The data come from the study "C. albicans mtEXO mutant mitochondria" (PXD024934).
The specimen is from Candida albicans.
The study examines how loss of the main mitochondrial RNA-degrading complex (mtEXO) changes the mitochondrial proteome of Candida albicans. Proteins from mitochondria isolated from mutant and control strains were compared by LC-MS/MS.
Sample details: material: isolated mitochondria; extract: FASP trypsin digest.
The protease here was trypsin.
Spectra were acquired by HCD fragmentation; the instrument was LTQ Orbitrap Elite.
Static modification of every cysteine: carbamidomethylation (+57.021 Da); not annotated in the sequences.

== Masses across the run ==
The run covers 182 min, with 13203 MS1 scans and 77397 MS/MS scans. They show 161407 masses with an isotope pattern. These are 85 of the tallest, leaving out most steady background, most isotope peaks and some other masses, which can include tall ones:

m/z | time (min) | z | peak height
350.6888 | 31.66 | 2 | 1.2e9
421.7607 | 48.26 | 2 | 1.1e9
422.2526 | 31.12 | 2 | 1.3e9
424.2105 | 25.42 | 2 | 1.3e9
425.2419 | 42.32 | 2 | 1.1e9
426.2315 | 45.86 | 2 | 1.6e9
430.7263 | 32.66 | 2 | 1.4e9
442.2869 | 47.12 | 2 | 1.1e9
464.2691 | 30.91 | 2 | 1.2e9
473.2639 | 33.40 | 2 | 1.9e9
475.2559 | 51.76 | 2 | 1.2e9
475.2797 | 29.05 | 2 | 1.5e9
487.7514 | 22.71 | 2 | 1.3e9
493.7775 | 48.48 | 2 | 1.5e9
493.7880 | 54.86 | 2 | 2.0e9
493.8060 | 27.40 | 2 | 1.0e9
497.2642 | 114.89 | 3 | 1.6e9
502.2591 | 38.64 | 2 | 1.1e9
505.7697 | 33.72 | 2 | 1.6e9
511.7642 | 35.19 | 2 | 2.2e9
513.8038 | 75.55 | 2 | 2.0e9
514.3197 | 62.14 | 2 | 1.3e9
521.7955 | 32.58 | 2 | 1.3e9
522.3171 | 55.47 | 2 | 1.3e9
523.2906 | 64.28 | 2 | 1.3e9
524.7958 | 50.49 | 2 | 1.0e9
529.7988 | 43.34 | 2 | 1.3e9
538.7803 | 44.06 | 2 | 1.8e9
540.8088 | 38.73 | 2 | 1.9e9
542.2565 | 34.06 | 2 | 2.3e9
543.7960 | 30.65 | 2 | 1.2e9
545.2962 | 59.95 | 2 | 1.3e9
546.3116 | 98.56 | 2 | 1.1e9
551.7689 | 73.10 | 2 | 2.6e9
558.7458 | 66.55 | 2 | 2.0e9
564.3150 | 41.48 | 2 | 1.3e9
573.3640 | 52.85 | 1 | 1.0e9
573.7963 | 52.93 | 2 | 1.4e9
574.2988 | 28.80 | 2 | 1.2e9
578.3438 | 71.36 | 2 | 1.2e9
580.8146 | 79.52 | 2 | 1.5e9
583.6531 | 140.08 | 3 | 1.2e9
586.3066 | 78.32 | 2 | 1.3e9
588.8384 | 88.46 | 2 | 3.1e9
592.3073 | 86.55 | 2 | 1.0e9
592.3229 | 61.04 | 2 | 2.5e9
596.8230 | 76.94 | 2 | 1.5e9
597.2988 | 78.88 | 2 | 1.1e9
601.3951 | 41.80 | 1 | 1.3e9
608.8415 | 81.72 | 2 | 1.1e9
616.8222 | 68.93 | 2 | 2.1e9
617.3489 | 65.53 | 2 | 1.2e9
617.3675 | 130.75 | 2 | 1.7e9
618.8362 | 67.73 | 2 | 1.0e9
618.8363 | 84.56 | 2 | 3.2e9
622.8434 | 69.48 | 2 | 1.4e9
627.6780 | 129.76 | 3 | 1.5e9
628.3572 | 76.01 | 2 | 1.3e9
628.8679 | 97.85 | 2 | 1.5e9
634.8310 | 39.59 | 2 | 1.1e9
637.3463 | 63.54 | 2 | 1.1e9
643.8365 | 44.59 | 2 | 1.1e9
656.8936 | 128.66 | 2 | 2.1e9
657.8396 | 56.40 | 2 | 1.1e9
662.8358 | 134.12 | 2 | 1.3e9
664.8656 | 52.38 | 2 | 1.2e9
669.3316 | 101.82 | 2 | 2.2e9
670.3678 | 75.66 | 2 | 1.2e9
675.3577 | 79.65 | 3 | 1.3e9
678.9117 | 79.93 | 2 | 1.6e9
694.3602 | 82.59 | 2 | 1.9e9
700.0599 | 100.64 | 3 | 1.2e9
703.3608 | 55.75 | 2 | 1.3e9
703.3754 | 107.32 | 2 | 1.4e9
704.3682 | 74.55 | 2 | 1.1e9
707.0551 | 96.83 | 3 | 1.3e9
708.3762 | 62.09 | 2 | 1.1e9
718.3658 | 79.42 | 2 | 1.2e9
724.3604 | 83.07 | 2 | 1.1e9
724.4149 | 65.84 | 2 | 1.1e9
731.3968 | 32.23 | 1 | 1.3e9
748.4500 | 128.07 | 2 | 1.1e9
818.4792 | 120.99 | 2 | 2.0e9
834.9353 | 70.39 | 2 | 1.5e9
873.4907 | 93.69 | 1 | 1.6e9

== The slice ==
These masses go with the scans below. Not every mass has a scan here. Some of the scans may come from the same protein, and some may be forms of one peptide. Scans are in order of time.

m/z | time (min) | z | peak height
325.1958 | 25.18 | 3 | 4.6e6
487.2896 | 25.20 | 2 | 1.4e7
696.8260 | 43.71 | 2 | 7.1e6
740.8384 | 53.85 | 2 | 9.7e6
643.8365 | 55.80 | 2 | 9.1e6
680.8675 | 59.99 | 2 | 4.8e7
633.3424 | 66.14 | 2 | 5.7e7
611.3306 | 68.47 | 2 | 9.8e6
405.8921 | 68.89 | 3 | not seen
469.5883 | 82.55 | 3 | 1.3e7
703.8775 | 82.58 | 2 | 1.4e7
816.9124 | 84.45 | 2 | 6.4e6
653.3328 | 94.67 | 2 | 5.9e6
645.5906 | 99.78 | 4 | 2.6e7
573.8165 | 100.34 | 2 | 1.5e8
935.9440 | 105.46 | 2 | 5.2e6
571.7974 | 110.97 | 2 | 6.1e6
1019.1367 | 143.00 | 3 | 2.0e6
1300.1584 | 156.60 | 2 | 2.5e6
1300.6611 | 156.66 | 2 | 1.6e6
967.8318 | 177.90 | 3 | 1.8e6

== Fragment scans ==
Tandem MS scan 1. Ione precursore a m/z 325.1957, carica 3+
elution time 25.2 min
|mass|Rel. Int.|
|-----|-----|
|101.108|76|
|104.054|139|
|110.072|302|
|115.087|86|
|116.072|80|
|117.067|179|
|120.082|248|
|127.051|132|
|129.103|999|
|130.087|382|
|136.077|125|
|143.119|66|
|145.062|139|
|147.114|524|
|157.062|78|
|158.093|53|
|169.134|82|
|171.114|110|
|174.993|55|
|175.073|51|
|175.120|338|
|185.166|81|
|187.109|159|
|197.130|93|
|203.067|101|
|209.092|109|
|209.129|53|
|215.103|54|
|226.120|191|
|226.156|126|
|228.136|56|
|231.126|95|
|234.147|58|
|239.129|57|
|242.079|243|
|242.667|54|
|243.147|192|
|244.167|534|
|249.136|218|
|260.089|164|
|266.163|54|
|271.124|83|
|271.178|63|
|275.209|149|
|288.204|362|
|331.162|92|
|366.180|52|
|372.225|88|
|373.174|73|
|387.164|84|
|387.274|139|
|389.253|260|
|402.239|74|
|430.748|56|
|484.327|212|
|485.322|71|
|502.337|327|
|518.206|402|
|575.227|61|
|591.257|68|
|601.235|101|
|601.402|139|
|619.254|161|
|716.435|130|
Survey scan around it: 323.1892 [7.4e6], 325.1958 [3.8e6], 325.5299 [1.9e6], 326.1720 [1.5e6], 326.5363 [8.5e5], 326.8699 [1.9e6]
Hits:
1) LGSDVINKK: 0.99
Source protein: F-actin-capping protein subunit alpha (CAP01, Q5A893)
Labelled peaks:
* 101.108 = Imm-K
* 129.103 = y1-H2O
* 130.087 = y1-NH3
* 143.119 = a2
* 147.114 = y1
* 171.114 = b2
* 242.079 = int(GSD-H2O)
* 260.089 = int(GSD)
* 275.209 = y2
* 372.225 = y3-NH3
* 373.174 = b4
* 389.253 = y3
* 402.239 = y7^2
* 430.748 = y8^2
* 484.327 = y4-H2O
* 502.337 = y4
* 601.402 = y5
* 716.435 = y6

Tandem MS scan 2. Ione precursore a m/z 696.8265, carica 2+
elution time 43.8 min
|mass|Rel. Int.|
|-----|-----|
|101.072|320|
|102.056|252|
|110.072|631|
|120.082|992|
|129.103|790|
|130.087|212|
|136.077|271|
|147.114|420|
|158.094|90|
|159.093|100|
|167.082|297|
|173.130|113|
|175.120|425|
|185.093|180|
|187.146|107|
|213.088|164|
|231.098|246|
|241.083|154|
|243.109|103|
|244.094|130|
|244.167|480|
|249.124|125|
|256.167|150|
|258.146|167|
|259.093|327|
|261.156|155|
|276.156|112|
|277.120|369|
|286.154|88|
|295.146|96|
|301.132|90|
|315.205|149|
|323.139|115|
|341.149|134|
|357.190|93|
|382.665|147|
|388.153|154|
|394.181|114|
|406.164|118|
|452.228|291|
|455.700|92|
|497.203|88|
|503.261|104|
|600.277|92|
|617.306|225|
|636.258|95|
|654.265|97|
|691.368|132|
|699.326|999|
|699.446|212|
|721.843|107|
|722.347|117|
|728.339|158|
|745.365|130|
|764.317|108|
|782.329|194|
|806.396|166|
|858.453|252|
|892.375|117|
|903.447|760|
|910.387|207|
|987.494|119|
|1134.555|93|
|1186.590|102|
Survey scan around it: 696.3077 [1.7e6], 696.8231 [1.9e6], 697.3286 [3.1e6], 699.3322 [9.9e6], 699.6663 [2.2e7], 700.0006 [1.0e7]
Hits:
1) EEFELQNNQNK: 0.99
Source protein: Clustered mitochondria protein homolog (CLU1, Q59MA9)
Labelled peaks:
* 101.072 = Imm-Q
* 102.056 = a1
* 120.082 = Imm-F
* 129.103 = y1-H2O
* 130.087 = y1-NH3
* 147.114 = y1
* 231.098 = a2
* 241.083 = b2-H2O
* 259.093 = b2
* 261.156 = y2
* 388.153 = b3-H2O
* 406.164 = b3
* 503.261 = y4
* 600.277 = y5-NH3
* 617.306 = y5
* 728.339 = y6-NH3
* 745.365 = y6
* 858.453 = y7
* 987.494 = y8
* 1134.555 = y9

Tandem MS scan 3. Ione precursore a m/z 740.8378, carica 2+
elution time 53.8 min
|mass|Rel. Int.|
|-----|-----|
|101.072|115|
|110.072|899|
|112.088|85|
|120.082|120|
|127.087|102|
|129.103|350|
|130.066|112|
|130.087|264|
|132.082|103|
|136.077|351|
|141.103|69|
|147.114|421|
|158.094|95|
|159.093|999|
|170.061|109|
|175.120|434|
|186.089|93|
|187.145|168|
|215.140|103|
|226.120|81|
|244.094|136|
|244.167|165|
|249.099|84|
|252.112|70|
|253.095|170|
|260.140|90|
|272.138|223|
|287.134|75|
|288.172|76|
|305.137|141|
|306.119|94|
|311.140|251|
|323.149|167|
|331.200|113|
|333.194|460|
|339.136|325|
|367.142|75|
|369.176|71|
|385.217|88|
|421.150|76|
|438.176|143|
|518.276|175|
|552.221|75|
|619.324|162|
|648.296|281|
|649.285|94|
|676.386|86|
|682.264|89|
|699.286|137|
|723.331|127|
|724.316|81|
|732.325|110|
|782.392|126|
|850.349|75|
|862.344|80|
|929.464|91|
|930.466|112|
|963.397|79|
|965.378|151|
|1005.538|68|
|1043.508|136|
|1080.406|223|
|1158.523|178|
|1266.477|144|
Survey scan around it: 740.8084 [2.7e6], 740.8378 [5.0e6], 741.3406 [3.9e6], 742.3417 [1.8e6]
Hits:
1) ANHDNFYTGQWK: 0.99
Source protein: F-actin-capping protein subunit alpha (CAP01, Q5A893)
Labelled peaks:
* 101.072 = Imm-Q
* 110.072 = Imm-H
* 120.082 = Imm-F
* 129.103 = y1-H2O
* 130.087 = y1-NH3
* 136.077 = Imm-Y
* 147.114 = y1
* 158.094 = a2
* 159.093 = Imm-W
* 186.089 = b2
* 252.112 = int(NH)
* 253.095 = int(HD)
* 287.134 = int(TGQ)
* 305.137 = b3-H2O
* 306.119 = b3-NH3
* 311.140 = int(FY)
* 323.149 = b3
* 333.194 = y2
* 367.142 = int(NHD)
* 421.150 = b4-NH3
* 438.176 = b4
* 518.276 = y4
* 552.221 = b5
* 619.324 = y5
* 648.296 = y10^2
* 682.264 = b6-NH3
* 699.286 = b6
* 732.325 = precursor-NH3^2
* 782.392 = y6
* 862.344 = b7
* 929.464 = y7
* 963.397 = b8
* 1043.508 = y8
* 1158.523 = y9
Apparently also in the isolation window: ITWDDSDDSDSPK [z=2] - b2 215.140, y2 244.167, y3 331.200, y8 850.349, y9 965.378, y10 1080.406, y11 1266.477

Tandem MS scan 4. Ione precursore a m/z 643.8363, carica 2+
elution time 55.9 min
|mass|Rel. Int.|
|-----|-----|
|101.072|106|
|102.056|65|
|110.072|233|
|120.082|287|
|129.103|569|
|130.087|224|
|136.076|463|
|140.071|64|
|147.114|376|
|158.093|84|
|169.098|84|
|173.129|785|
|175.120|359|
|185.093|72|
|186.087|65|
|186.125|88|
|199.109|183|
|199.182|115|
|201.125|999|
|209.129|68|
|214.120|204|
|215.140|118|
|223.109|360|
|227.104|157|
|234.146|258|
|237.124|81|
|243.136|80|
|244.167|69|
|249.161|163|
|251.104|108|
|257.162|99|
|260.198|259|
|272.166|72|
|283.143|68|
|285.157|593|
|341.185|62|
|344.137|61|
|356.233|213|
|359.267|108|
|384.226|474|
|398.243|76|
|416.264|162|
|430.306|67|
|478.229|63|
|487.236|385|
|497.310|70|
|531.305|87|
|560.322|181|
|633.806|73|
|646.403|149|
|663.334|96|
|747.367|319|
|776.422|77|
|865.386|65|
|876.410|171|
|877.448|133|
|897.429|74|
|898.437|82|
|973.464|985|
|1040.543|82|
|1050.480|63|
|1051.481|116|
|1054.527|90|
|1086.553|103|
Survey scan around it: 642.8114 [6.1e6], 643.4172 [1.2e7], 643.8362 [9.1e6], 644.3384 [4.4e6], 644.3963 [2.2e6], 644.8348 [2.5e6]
Hits:
1) TVIPESEDQLR: 0.99
Source protein: F-actin-capping protein subunit alpha (CAP01, Q5A893)
Labelled peaks:
* 101.072 = Imm-Q
* 102.056 = Imm-E
* 158.093 = y1-NH3
* 173.129 = a2
* 175.120 = y1
* 201.125 = b2
* 416.264 = y3
* 478.229 = y8-H2O^2
* 487.236 = y8^2
* 747.367 = y6
* 876.410 = y7
* 973.464 = y8
* 1086.553 = y9

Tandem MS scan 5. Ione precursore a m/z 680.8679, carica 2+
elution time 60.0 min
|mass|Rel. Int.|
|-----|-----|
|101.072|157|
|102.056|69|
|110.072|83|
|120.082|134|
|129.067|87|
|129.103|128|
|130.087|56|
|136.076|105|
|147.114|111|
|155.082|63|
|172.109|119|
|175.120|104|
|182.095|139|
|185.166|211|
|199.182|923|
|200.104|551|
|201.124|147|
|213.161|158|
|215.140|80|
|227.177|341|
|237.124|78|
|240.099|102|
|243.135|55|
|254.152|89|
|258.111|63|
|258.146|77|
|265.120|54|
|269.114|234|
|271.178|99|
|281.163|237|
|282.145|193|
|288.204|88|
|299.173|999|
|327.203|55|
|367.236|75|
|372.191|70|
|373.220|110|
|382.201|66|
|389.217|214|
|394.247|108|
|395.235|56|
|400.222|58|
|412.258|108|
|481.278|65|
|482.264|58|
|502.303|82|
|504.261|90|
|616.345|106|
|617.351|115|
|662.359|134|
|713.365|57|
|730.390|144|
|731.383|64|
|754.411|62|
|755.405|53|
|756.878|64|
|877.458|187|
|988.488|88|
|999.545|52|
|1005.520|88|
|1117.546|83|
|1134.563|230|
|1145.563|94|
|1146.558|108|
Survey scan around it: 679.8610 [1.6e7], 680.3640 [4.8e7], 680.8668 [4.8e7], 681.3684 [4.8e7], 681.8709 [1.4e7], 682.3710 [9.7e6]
Hits:
1) IIEQFNNLNQK: 0.99
Source protein: F-actin-capping protein subunit alpha (CAP01, Q5A893)
Labelled peaks:
* 101.072 = Imm-Q
* 102.056 = Imm-E
* 120.082 = Imm-F
* 129.103 = y1-H2O
* 130.087 = y1-NH3
* 147.114 = y1
* 199.182 = a2
* 227.177 = b2
* 258.146 = y2-NH3
* 372.191 = y3-NH3
* 389.217 = y3
* 502.303 = y4
* 616.345 = y5
* 713.365 = y6-NH3
* 730.390 = y6
* 877.458 = y7
* 988.488 = y8-NH3
* 1005.520 = y8
* 1134.563 = y9

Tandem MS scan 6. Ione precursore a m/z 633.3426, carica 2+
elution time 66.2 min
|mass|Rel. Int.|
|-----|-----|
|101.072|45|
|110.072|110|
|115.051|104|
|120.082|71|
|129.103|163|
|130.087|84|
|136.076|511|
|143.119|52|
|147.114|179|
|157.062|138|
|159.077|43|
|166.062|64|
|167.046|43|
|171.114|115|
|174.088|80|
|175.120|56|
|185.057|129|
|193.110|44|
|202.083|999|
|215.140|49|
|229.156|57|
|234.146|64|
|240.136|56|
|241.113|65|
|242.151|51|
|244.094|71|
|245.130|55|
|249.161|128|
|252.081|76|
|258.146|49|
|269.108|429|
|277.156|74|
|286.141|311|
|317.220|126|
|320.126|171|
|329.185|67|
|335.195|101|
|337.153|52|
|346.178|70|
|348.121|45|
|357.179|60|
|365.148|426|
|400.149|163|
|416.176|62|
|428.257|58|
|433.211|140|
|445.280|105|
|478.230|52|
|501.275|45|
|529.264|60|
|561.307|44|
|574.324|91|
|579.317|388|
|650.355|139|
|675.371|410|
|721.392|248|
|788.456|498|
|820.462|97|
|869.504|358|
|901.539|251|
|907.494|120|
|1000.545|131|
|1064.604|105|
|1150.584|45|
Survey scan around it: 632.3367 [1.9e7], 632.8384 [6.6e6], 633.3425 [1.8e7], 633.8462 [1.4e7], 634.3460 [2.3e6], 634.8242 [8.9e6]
Hits:
1) SNYLITEQGIK: 0.99
Source protein: F-actin-capping protein subunit alpha (CAP01, Q5A893)
Labelled peaks:
* 101.072 = Imm-Q
* 129.103 = y1-H2O
* 130.087 = y1-NH3
* 136.076 = Imm-Y
* 143.119 = int(GI-CO)
* 147.114 = y1
* 171.114 = int(GI)
* 174.088 = a2
* 185.057 = b2-NH3
* 202.083 = b2
* 215.140 = int(IT)
* 249.161 = int(YL-CO)
* 277.156 = int(YL)
* 317.220 = y3
* 329.185 = y6-H2O^2
* 337.153 = a3
* 348.121 = b3-NH3
* 365.148 = b3
* 428.257 = y4-NH3
* 445.280 = y4
* 478.230 = b4
* 574.324 = y5
* 675.371 = y6
* 788.456 = y7
* 901.539 = y8
* 1064.604 = y9

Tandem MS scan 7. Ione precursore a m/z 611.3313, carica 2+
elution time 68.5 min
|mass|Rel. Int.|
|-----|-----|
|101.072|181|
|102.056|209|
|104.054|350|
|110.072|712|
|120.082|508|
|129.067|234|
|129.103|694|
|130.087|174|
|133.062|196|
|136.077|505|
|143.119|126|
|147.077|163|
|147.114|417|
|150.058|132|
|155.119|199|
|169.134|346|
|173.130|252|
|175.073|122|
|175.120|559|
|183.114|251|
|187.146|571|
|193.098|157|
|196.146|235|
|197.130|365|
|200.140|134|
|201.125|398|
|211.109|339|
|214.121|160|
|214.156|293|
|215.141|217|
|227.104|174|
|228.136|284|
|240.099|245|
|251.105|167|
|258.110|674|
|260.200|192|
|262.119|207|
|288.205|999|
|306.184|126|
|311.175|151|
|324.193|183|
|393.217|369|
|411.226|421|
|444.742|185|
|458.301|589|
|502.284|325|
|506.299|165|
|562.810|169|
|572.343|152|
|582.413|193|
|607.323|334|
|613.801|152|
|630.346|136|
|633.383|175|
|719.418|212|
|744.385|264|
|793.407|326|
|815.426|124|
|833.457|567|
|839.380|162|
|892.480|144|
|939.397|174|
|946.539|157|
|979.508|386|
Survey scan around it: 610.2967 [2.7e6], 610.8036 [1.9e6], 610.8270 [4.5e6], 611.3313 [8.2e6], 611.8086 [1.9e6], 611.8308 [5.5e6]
Hits:
1) SSTINFNPTIK: 0.99
Source protein: Clustered mitochondria protein homolog (CLU1, Q59MA9)
Labelled peaks:
* 120.082 = Imm-F
* 129.103 = y1-H2O
* 130.087 = y1-NH3
* 147.077 = a2
* 147.114 = y1
* 175.073 = b2
* 258.110 = b3-H2O
* 260.200 = y2
* 458.301 = y4
* 572.343 = y5
* 719.418 = y6
* 833.457 = y7
* 946.539 = y8

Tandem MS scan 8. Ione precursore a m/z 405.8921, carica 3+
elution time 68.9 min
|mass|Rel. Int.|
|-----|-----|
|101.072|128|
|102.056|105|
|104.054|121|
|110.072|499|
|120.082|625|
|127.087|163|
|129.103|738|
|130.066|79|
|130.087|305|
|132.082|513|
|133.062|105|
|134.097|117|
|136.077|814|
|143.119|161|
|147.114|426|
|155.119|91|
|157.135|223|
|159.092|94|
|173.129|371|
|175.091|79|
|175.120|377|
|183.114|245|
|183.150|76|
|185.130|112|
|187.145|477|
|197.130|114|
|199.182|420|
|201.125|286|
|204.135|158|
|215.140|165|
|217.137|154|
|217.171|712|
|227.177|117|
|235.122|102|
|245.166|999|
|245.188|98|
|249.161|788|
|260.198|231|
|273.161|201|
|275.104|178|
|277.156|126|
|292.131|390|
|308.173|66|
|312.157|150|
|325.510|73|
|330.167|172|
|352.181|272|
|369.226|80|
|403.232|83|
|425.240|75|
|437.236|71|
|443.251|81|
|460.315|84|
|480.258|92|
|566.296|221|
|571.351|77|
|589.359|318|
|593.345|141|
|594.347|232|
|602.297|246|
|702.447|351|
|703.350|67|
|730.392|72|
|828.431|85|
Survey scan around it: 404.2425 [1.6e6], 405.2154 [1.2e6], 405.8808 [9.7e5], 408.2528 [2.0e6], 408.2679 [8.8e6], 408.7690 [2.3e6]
Hits:
1) EVIGLHYIDR isolated at M+1: 0.75
Source protein: Clustered mitochondria protein homolog (CLU1, Q59MA9), if the peptide is right
Labelled peaks:
* 102.056 = a1
* 110.072 = Imm-H
* 136.077 = Imm-Y
* 175.120 = y1
* 201.125 = a2
* 352.181 = y5^2
* 403.232 = y3
* 437.236 = y7^2
* 566.296 = y4
* 703.350 = y5

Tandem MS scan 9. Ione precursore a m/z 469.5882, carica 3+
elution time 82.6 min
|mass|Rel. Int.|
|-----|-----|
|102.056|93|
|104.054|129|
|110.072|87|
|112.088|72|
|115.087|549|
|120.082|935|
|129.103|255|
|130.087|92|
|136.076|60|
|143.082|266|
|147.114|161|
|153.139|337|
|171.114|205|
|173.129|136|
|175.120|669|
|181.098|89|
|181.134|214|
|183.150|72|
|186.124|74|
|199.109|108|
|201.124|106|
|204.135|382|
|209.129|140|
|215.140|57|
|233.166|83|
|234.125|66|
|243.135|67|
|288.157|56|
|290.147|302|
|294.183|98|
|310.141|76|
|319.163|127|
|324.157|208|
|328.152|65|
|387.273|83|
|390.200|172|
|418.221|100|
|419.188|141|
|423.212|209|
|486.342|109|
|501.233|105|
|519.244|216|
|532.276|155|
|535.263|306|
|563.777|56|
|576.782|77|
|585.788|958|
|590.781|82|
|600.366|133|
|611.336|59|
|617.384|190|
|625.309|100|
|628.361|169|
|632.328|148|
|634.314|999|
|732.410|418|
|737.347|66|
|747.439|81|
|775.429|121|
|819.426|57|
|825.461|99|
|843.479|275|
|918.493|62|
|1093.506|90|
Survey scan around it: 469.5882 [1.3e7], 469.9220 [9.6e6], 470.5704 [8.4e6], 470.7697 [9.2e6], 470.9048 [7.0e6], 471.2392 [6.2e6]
Hits:
1) NFRPIFLEADGK: 0.99
Source protein: Lysophospholipid acyltransferase (LPT1, A0A1D8PHX1)
Labelled peaks:
* 102.056 = Imm-E
* 112.088 = Imm-R-NH3
* 120.082 = Imm-F
* 129.103 = y1-H2O
* 130.087 = y1-NH3
* 147.114 = y1
* 186.124 = y2-H2O
* 204.135 = y2
* 234.125 = a2
* 319.163 = y3
* 390.200 = y4
* 418.221 = b3
* 501.233 = y5-H2O
* 519.244 = y5
* 600.366 = a5
* 611.336 = b5-NH3
* 628.361 = b5
* 632.328 = y6
* 775.429 = b6

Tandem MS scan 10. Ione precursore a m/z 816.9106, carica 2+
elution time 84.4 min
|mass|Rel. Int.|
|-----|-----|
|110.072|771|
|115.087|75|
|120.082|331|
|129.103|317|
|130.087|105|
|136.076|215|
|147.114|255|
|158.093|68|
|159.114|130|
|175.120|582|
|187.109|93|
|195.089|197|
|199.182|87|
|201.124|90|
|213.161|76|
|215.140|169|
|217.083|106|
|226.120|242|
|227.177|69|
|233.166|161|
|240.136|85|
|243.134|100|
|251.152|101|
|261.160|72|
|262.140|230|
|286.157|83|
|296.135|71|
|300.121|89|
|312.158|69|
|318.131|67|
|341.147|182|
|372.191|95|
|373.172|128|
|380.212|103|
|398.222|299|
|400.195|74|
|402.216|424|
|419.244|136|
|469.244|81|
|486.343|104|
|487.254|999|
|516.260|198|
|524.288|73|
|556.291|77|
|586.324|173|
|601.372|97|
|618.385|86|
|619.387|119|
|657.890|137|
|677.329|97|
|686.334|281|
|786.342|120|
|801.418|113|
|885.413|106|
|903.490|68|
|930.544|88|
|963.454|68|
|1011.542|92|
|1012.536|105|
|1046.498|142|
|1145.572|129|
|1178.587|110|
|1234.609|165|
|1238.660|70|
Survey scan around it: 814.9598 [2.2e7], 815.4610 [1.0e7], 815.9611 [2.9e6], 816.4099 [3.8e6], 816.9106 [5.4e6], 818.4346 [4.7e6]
Hits:
1) FIHGTLFDDVPQDK isolated at M+1: 0.99
Source protein: Lysophospholipid acyltransferase (LPT1, A0A1D8PHX1)
Labelled peaks:
* 110.072 = Imm-H
* 120.082 = Imm-F
* 129.103 = y1-H2O
* 130.087 = y1-NH3
* 147.114 = y1
* 195.089 = int(HG)
* 215.140 = int(TL)
* 226.120 = int(PQ)
* 233.166 = a2
* 251.152 = int(IH)
* 261.160 = b2
* 262.140 = y2
* 296.135 = int(HGT)
* 312.158 = int(DVP)
* 341.147 = int(PQD)
* 372.191 = y3-H2O
* 373.172 = y3-NH3
* 380.212 = b3-H2O
* 398.222 = b3
* 469.244 = y4-H2O
* 487.254 = y4
* 556.291 = b5
* 586.324 = y5
* 677.329 = b12-NH3^2
* 686.334 = y12^2
* 963.454 = y8
* 1046.498 = b9
* 1145.572 = b10
* 1234.609 = y11

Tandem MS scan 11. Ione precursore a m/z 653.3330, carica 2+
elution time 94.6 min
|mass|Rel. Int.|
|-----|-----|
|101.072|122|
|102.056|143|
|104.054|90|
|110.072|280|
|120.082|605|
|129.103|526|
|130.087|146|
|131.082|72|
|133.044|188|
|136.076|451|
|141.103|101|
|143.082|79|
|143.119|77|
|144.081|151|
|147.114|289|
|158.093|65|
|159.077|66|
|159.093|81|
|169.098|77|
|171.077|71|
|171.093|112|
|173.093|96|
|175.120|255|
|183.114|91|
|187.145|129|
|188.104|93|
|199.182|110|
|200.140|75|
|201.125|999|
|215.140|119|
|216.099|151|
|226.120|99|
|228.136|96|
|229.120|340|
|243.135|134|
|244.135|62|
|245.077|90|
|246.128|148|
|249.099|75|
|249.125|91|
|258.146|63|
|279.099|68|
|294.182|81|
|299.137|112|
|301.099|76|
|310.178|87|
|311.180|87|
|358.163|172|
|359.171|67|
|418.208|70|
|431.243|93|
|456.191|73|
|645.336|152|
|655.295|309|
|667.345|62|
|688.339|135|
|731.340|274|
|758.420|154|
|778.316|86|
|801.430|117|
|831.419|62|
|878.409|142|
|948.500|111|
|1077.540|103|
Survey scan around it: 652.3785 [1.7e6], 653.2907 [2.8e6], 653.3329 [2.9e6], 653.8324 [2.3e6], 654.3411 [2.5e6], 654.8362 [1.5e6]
Hits:
1) DIEFIEQHFK: 0.99
Source protein: Clustered mitochondria protein homolog (CLU1, Q59MA9)
Labelled peaks:
* 101.072 = Imm-Q
* 102.056 = Imm-E
* 110.072 = Imm-H
* 120.082 = Imm-F
* 129.103 = y1-H2O
* 130.087 = y1-NH3
* 147.114 = y1
* 201.125 = a2
* 229.120 = b2
* 294.182 = y2
* 358.163 = b3
* 431.243 = y3
* 688.339 = y5
* 801.430 = y6
* 948.500 = y7
* 1077.540 = y8

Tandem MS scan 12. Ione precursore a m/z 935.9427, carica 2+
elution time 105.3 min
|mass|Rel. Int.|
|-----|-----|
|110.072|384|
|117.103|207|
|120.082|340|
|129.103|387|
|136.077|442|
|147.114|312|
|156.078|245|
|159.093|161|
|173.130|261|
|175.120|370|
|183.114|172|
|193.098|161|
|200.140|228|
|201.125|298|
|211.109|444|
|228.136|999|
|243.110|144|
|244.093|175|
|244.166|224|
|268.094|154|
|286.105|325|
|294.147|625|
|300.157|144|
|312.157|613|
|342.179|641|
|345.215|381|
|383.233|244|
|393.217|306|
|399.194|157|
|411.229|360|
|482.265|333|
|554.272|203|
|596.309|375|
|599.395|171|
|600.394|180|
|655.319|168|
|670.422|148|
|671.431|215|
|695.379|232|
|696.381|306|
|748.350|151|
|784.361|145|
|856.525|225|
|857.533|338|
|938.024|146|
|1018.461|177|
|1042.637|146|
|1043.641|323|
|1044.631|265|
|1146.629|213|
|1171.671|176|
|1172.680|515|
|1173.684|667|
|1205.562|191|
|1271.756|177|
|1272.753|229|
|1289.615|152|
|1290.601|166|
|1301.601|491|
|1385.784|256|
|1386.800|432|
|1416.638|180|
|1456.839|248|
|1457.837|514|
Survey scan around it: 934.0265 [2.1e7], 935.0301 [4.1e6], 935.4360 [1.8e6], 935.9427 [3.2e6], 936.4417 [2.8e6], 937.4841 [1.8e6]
Hits:
1) VQNIDPWSFETGQNVH: 0.99
Source protein: Lysophospholipid acyltransferase (LPT1, A0A1D8PHX1)
Labelled peaks:
* 110.072 = Imm-H
* 120.082 = Imm-F
* 156.078 = y1
* 159.093 = Imm-W
* 200.140 = a2
* 211.109 = b2-NH3
* 228.136 = b2
* 342.179 = b3
* 554.272 = y5
* 655.319 = y6
* 784.361 = y7
* 1018.461 = y9
* 1301.601 = y11
* 1416.638 = y12

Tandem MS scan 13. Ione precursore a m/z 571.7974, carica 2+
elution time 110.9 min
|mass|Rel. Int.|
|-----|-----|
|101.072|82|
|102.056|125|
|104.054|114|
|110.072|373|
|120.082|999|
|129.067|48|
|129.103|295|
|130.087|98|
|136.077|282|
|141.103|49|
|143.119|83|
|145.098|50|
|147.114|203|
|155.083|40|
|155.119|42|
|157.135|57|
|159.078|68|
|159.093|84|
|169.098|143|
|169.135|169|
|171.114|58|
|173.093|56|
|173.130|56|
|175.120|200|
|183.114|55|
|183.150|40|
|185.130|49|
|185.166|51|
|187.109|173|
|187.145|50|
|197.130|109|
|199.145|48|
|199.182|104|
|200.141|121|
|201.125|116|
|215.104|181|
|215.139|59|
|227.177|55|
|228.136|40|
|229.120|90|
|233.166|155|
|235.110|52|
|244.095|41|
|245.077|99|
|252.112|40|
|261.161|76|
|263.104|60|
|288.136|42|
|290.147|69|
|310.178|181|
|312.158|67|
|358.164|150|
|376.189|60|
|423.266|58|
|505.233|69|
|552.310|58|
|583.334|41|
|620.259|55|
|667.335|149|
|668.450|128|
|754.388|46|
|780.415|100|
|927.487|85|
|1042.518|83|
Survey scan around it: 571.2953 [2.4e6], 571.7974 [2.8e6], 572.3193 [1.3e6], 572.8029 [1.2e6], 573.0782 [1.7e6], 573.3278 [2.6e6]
Hits:
1) VDFIDEIYK isolated at M+1: 0.99
Source protein: Clustered mitochondria protein homolog (CLU1, Q59MA9)
Labelled peaks:
* 102.056 = Imm-E
* 120.082 = Imm-F
* 129.103 = y1-H2O
* 130.087 = y1-NH3
* 136.077 = Imm-Y
* 147.114 = y1
* 187.109 = a2
* 215.104 = b2
* 310.178 = y2
* 358.164 = int(IDE)
* 376.189 = int(DFI)
* 423.266 = y3
* 505.233 = int(FIDE)
* 552.310 = y4
* 667.335 = y5
* 780.415 = y6
* 927.487 = y7
* 1042.518 = y8

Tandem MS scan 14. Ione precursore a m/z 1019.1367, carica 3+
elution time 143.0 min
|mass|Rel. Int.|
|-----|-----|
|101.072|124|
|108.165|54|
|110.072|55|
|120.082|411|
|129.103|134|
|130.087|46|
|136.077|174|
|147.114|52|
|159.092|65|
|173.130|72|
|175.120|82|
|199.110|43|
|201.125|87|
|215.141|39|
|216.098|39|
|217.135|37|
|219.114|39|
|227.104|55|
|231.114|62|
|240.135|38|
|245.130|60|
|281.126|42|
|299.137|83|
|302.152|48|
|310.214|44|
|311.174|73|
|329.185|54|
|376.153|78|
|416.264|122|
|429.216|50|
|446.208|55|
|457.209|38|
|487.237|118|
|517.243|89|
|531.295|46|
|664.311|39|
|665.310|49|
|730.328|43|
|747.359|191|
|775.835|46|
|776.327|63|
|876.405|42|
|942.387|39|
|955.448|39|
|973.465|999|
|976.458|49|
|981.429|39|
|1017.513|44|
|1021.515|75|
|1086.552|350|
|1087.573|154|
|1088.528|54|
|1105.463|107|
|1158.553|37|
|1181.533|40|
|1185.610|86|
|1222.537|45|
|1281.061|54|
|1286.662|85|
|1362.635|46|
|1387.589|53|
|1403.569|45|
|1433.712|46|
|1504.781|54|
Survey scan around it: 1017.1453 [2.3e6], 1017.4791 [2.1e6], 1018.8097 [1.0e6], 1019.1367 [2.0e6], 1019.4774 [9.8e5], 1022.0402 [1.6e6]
Relative to scan 4, the neutral mass is about 1768.73 Da heavier. Shared peaks include that scan's y1, y3, y6, y7, y8, y8^2 and y9.
Hits:
1) LSQYGDDYYPSN[Deamidated]FAFTVIPESEDQLR: 0.70
2) LSQYGDDYYPSNFAFTVIPESEDQLR isolated at M+1: 0.20
The extra dalton could be deamidation or an isotope peak.
Source protein: F-actin-capping protein subunit alpha (CAP01, Q5A893)
Labelled peaks for the first candidate:
* 101.072 = Imm-Q
* 120.082 = Imm-F
* 136.077 = Imm-Y
* 173.130 = a2
* 175.120 = y1
* 199.110 = int(PE-CO)
* 201.125 = b2
* 216.098 = int(SQ)
* 219.114 = int(FA)
* 227.104 = int(PE)
* 310.214 = int(VIP)
* 311.174 = b3-H2O
* 329.185 = b3
* 416.264 = y3
* 487.237 = y8^2
* 531.295 = y4
* 730.328 = y6-NH3
* 747.359 = y6
* 876.405 = y7
* 942.387 = b8
* 955.448 = y8-H2O
* 973.465 = y8
* 1086.552 = y9
* 1105.463 = b9
* 1185.610 = y10
* 1286.662 = y11
* 1433.712 = y12
* 1504.781 = y13

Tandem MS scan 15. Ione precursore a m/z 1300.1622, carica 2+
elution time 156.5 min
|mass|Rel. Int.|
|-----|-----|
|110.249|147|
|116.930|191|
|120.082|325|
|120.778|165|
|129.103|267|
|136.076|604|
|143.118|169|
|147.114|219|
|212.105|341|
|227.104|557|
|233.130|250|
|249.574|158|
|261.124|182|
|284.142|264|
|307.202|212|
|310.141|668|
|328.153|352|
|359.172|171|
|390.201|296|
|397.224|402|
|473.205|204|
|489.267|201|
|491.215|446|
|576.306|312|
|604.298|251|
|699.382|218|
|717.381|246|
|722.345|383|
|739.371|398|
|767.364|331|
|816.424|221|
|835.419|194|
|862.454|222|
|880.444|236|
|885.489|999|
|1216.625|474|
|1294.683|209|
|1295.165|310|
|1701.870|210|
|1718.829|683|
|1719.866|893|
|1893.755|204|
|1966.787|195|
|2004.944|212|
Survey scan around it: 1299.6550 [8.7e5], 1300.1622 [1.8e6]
Hits:
1) YPETYLLPGN[Deamidated]SFPAYPWLVNEK: 0.50
2) YPETYLLPGNSFPAYPWLVNEK isolated at M+1: 0.40
The extra dalton could be deamidation or an isotope peak.
Source protein: Clustered mitochondria protein homolog (CLU1, Q59MA9)
Labelled peaks for the first candidate:
* 120.082 = Imm-F
* 129.103 = y1-H2O
* 136.076 = Imm-Y
* 147.114 = y1
* 233.130 = a2
* 261.124 = b2
* 310.141 = int(PET-H2O)
* 328.153 = int(PET)
* 390.201 = y3
* 397.224 = int(PWL)
* 473.205 = b4-H2O
* 489.267 = y4
* 491.215 = b4
* 604.298 = int(PETYL)
* 717.381 = int(PETYLL)
* 739.371 = a6
* 767.364 = b6
* 880.444 = b7
* 885.489 = y7
* 1216.625 = y10
* 1719.866 = y15

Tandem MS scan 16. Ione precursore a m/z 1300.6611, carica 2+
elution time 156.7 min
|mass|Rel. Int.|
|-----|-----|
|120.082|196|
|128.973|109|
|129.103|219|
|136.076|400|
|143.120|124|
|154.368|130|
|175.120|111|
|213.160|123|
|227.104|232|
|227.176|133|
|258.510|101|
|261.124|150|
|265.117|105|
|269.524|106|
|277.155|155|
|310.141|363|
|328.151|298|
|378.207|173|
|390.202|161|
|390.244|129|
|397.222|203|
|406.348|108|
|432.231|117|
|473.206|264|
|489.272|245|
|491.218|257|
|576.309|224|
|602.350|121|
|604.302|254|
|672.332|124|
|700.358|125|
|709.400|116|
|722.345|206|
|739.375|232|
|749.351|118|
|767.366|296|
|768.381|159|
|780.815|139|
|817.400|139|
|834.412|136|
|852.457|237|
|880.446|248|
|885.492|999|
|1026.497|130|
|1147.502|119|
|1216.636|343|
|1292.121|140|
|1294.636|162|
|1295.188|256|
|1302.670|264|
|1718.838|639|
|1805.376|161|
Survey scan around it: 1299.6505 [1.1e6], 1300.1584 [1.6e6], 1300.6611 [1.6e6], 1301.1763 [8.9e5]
Hits:
1) YPETYLLPGNSFPAYPWLVNEK isolated at M+2: 0.90
Source protein: Clustered mitochondria protein homolog (CLU1, Q59MA9)
Labelled peaks:
* 120.082 = Imm-F
* 129.103 = y1-H2O
* 136.076 = Imm-Y
* 213.160 = int(LV)
* 227.104 = int(PE)
* 227.176 = int(LL)
* 261.124 = b2
* 265.117 = int(TY)
* 277.155 = int(YL)
* 310.141 = int(PET-H2O)
* 328.151 = int(PET)
* 378.207 = int(TYL)
* 390.202 = y3
* 397.222 = int(PWL)
* 473.206 = b4-H2O
* 489.272 = y4
* 491.218 = b4
* 602.350 = y5
* 604.302 = int(PETYL)
* 749.351 = b6-H2O
* 767.366 = b6
* 852.457 = a7
* 880.446 = b7
* 885.492 = y7
* 1216.636 = y10
* 1718.838 = y15

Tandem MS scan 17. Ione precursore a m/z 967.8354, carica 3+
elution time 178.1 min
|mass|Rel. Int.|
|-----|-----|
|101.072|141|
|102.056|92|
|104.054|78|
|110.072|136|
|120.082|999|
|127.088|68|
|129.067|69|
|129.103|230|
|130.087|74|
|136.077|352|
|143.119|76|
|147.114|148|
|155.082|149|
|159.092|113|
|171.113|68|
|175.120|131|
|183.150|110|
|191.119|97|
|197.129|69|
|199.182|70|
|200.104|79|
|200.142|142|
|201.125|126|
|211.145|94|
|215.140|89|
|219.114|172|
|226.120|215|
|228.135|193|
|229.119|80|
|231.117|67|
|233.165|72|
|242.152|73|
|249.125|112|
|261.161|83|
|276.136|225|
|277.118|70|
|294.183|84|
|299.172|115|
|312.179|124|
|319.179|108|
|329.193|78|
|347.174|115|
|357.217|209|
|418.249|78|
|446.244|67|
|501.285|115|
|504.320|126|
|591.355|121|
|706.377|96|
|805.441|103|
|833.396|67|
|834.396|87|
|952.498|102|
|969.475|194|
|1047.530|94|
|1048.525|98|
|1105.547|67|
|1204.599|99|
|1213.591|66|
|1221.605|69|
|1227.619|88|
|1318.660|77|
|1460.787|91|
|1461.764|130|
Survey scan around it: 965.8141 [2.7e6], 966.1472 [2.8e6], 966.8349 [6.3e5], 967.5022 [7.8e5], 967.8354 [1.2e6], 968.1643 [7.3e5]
Hits: unknown

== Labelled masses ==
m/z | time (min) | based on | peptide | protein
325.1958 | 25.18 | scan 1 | LGSDVINKK | CAP01
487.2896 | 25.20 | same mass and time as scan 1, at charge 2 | LGSDVINKK | CAP01
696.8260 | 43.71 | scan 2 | EEFELQNNQNK | CLU1
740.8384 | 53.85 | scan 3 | ANHDNFYTGQWK | CAP01
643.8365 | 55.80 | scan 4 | TVIPESEDQLR | CAP01
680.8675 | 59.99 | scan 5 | IIEQFNNLNQK | CAP01
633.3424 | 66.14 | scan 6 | SNYLITEQGIK | CAP01
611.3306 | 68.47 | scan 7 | SSTINFNPTIK | CLU1
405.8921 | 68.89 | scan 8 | EVIGLHYIDR isolated at M+1 (uncertain) | CLU1, if the peptide is right
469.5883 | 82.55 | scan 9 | NFRPIFLEADGK | LPT1
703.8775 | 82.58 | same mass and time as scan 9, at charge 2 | NFRPIFLEADGK | LPT1
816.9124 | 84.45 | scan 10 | FIHGTLFDDVPQDK isolated at M+1 | LPT1
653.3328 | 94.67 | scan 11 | DIEFIEQHFK | CLU1
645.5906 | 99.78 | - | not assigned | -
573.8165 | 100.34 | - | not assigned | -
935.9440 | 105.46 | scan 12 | VQNIDPWSFETGQNVH | LPT1
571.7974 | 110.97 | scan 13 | VDFIDEIYK isolated at M+1 | CLU1
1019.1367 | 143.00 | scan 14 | LSQYGDDYYPSN[Deamidated]FAFTVIPESEDQLR (uncertain) | CAP01
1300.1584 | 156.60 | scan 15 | YPETYLLPGN[Deamidated]SFPAYPWLVNEK (uncertain) | CLU1
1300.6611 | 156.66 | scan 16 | YPETYLLPGNSFPAYPWLVNEK isolated at M+2 | CLU1
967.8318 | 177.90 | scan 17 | not assigned | -

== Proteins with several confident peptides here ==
- Scans 1, 3, 4, 5, 6 and 14: 6 peptides of F-actin-capping protein subunit alpha (CAP01, Q5A893). These scans cover residues 118-143, 151-173, 235-245 and 272-280 of its 280 residues.
- Scans 2, 7, 11, 13, 15 and 16: 5 peptides of Clustered mitochondria protein homolog (CLU1, Q59MA9). These scans cover residues 282-292, 333-354, 627-636, 910-918 and 988-998 of its 1363 residues. Scan 8 may belong here too.
- Scans 9, 10 and 12: 3 peptides of Lysophospholipid acyltransferase (LPT1, A0A1D8PHX1). These scans cover residues 196-209, 313-328 and 399-410 of its 602 residues.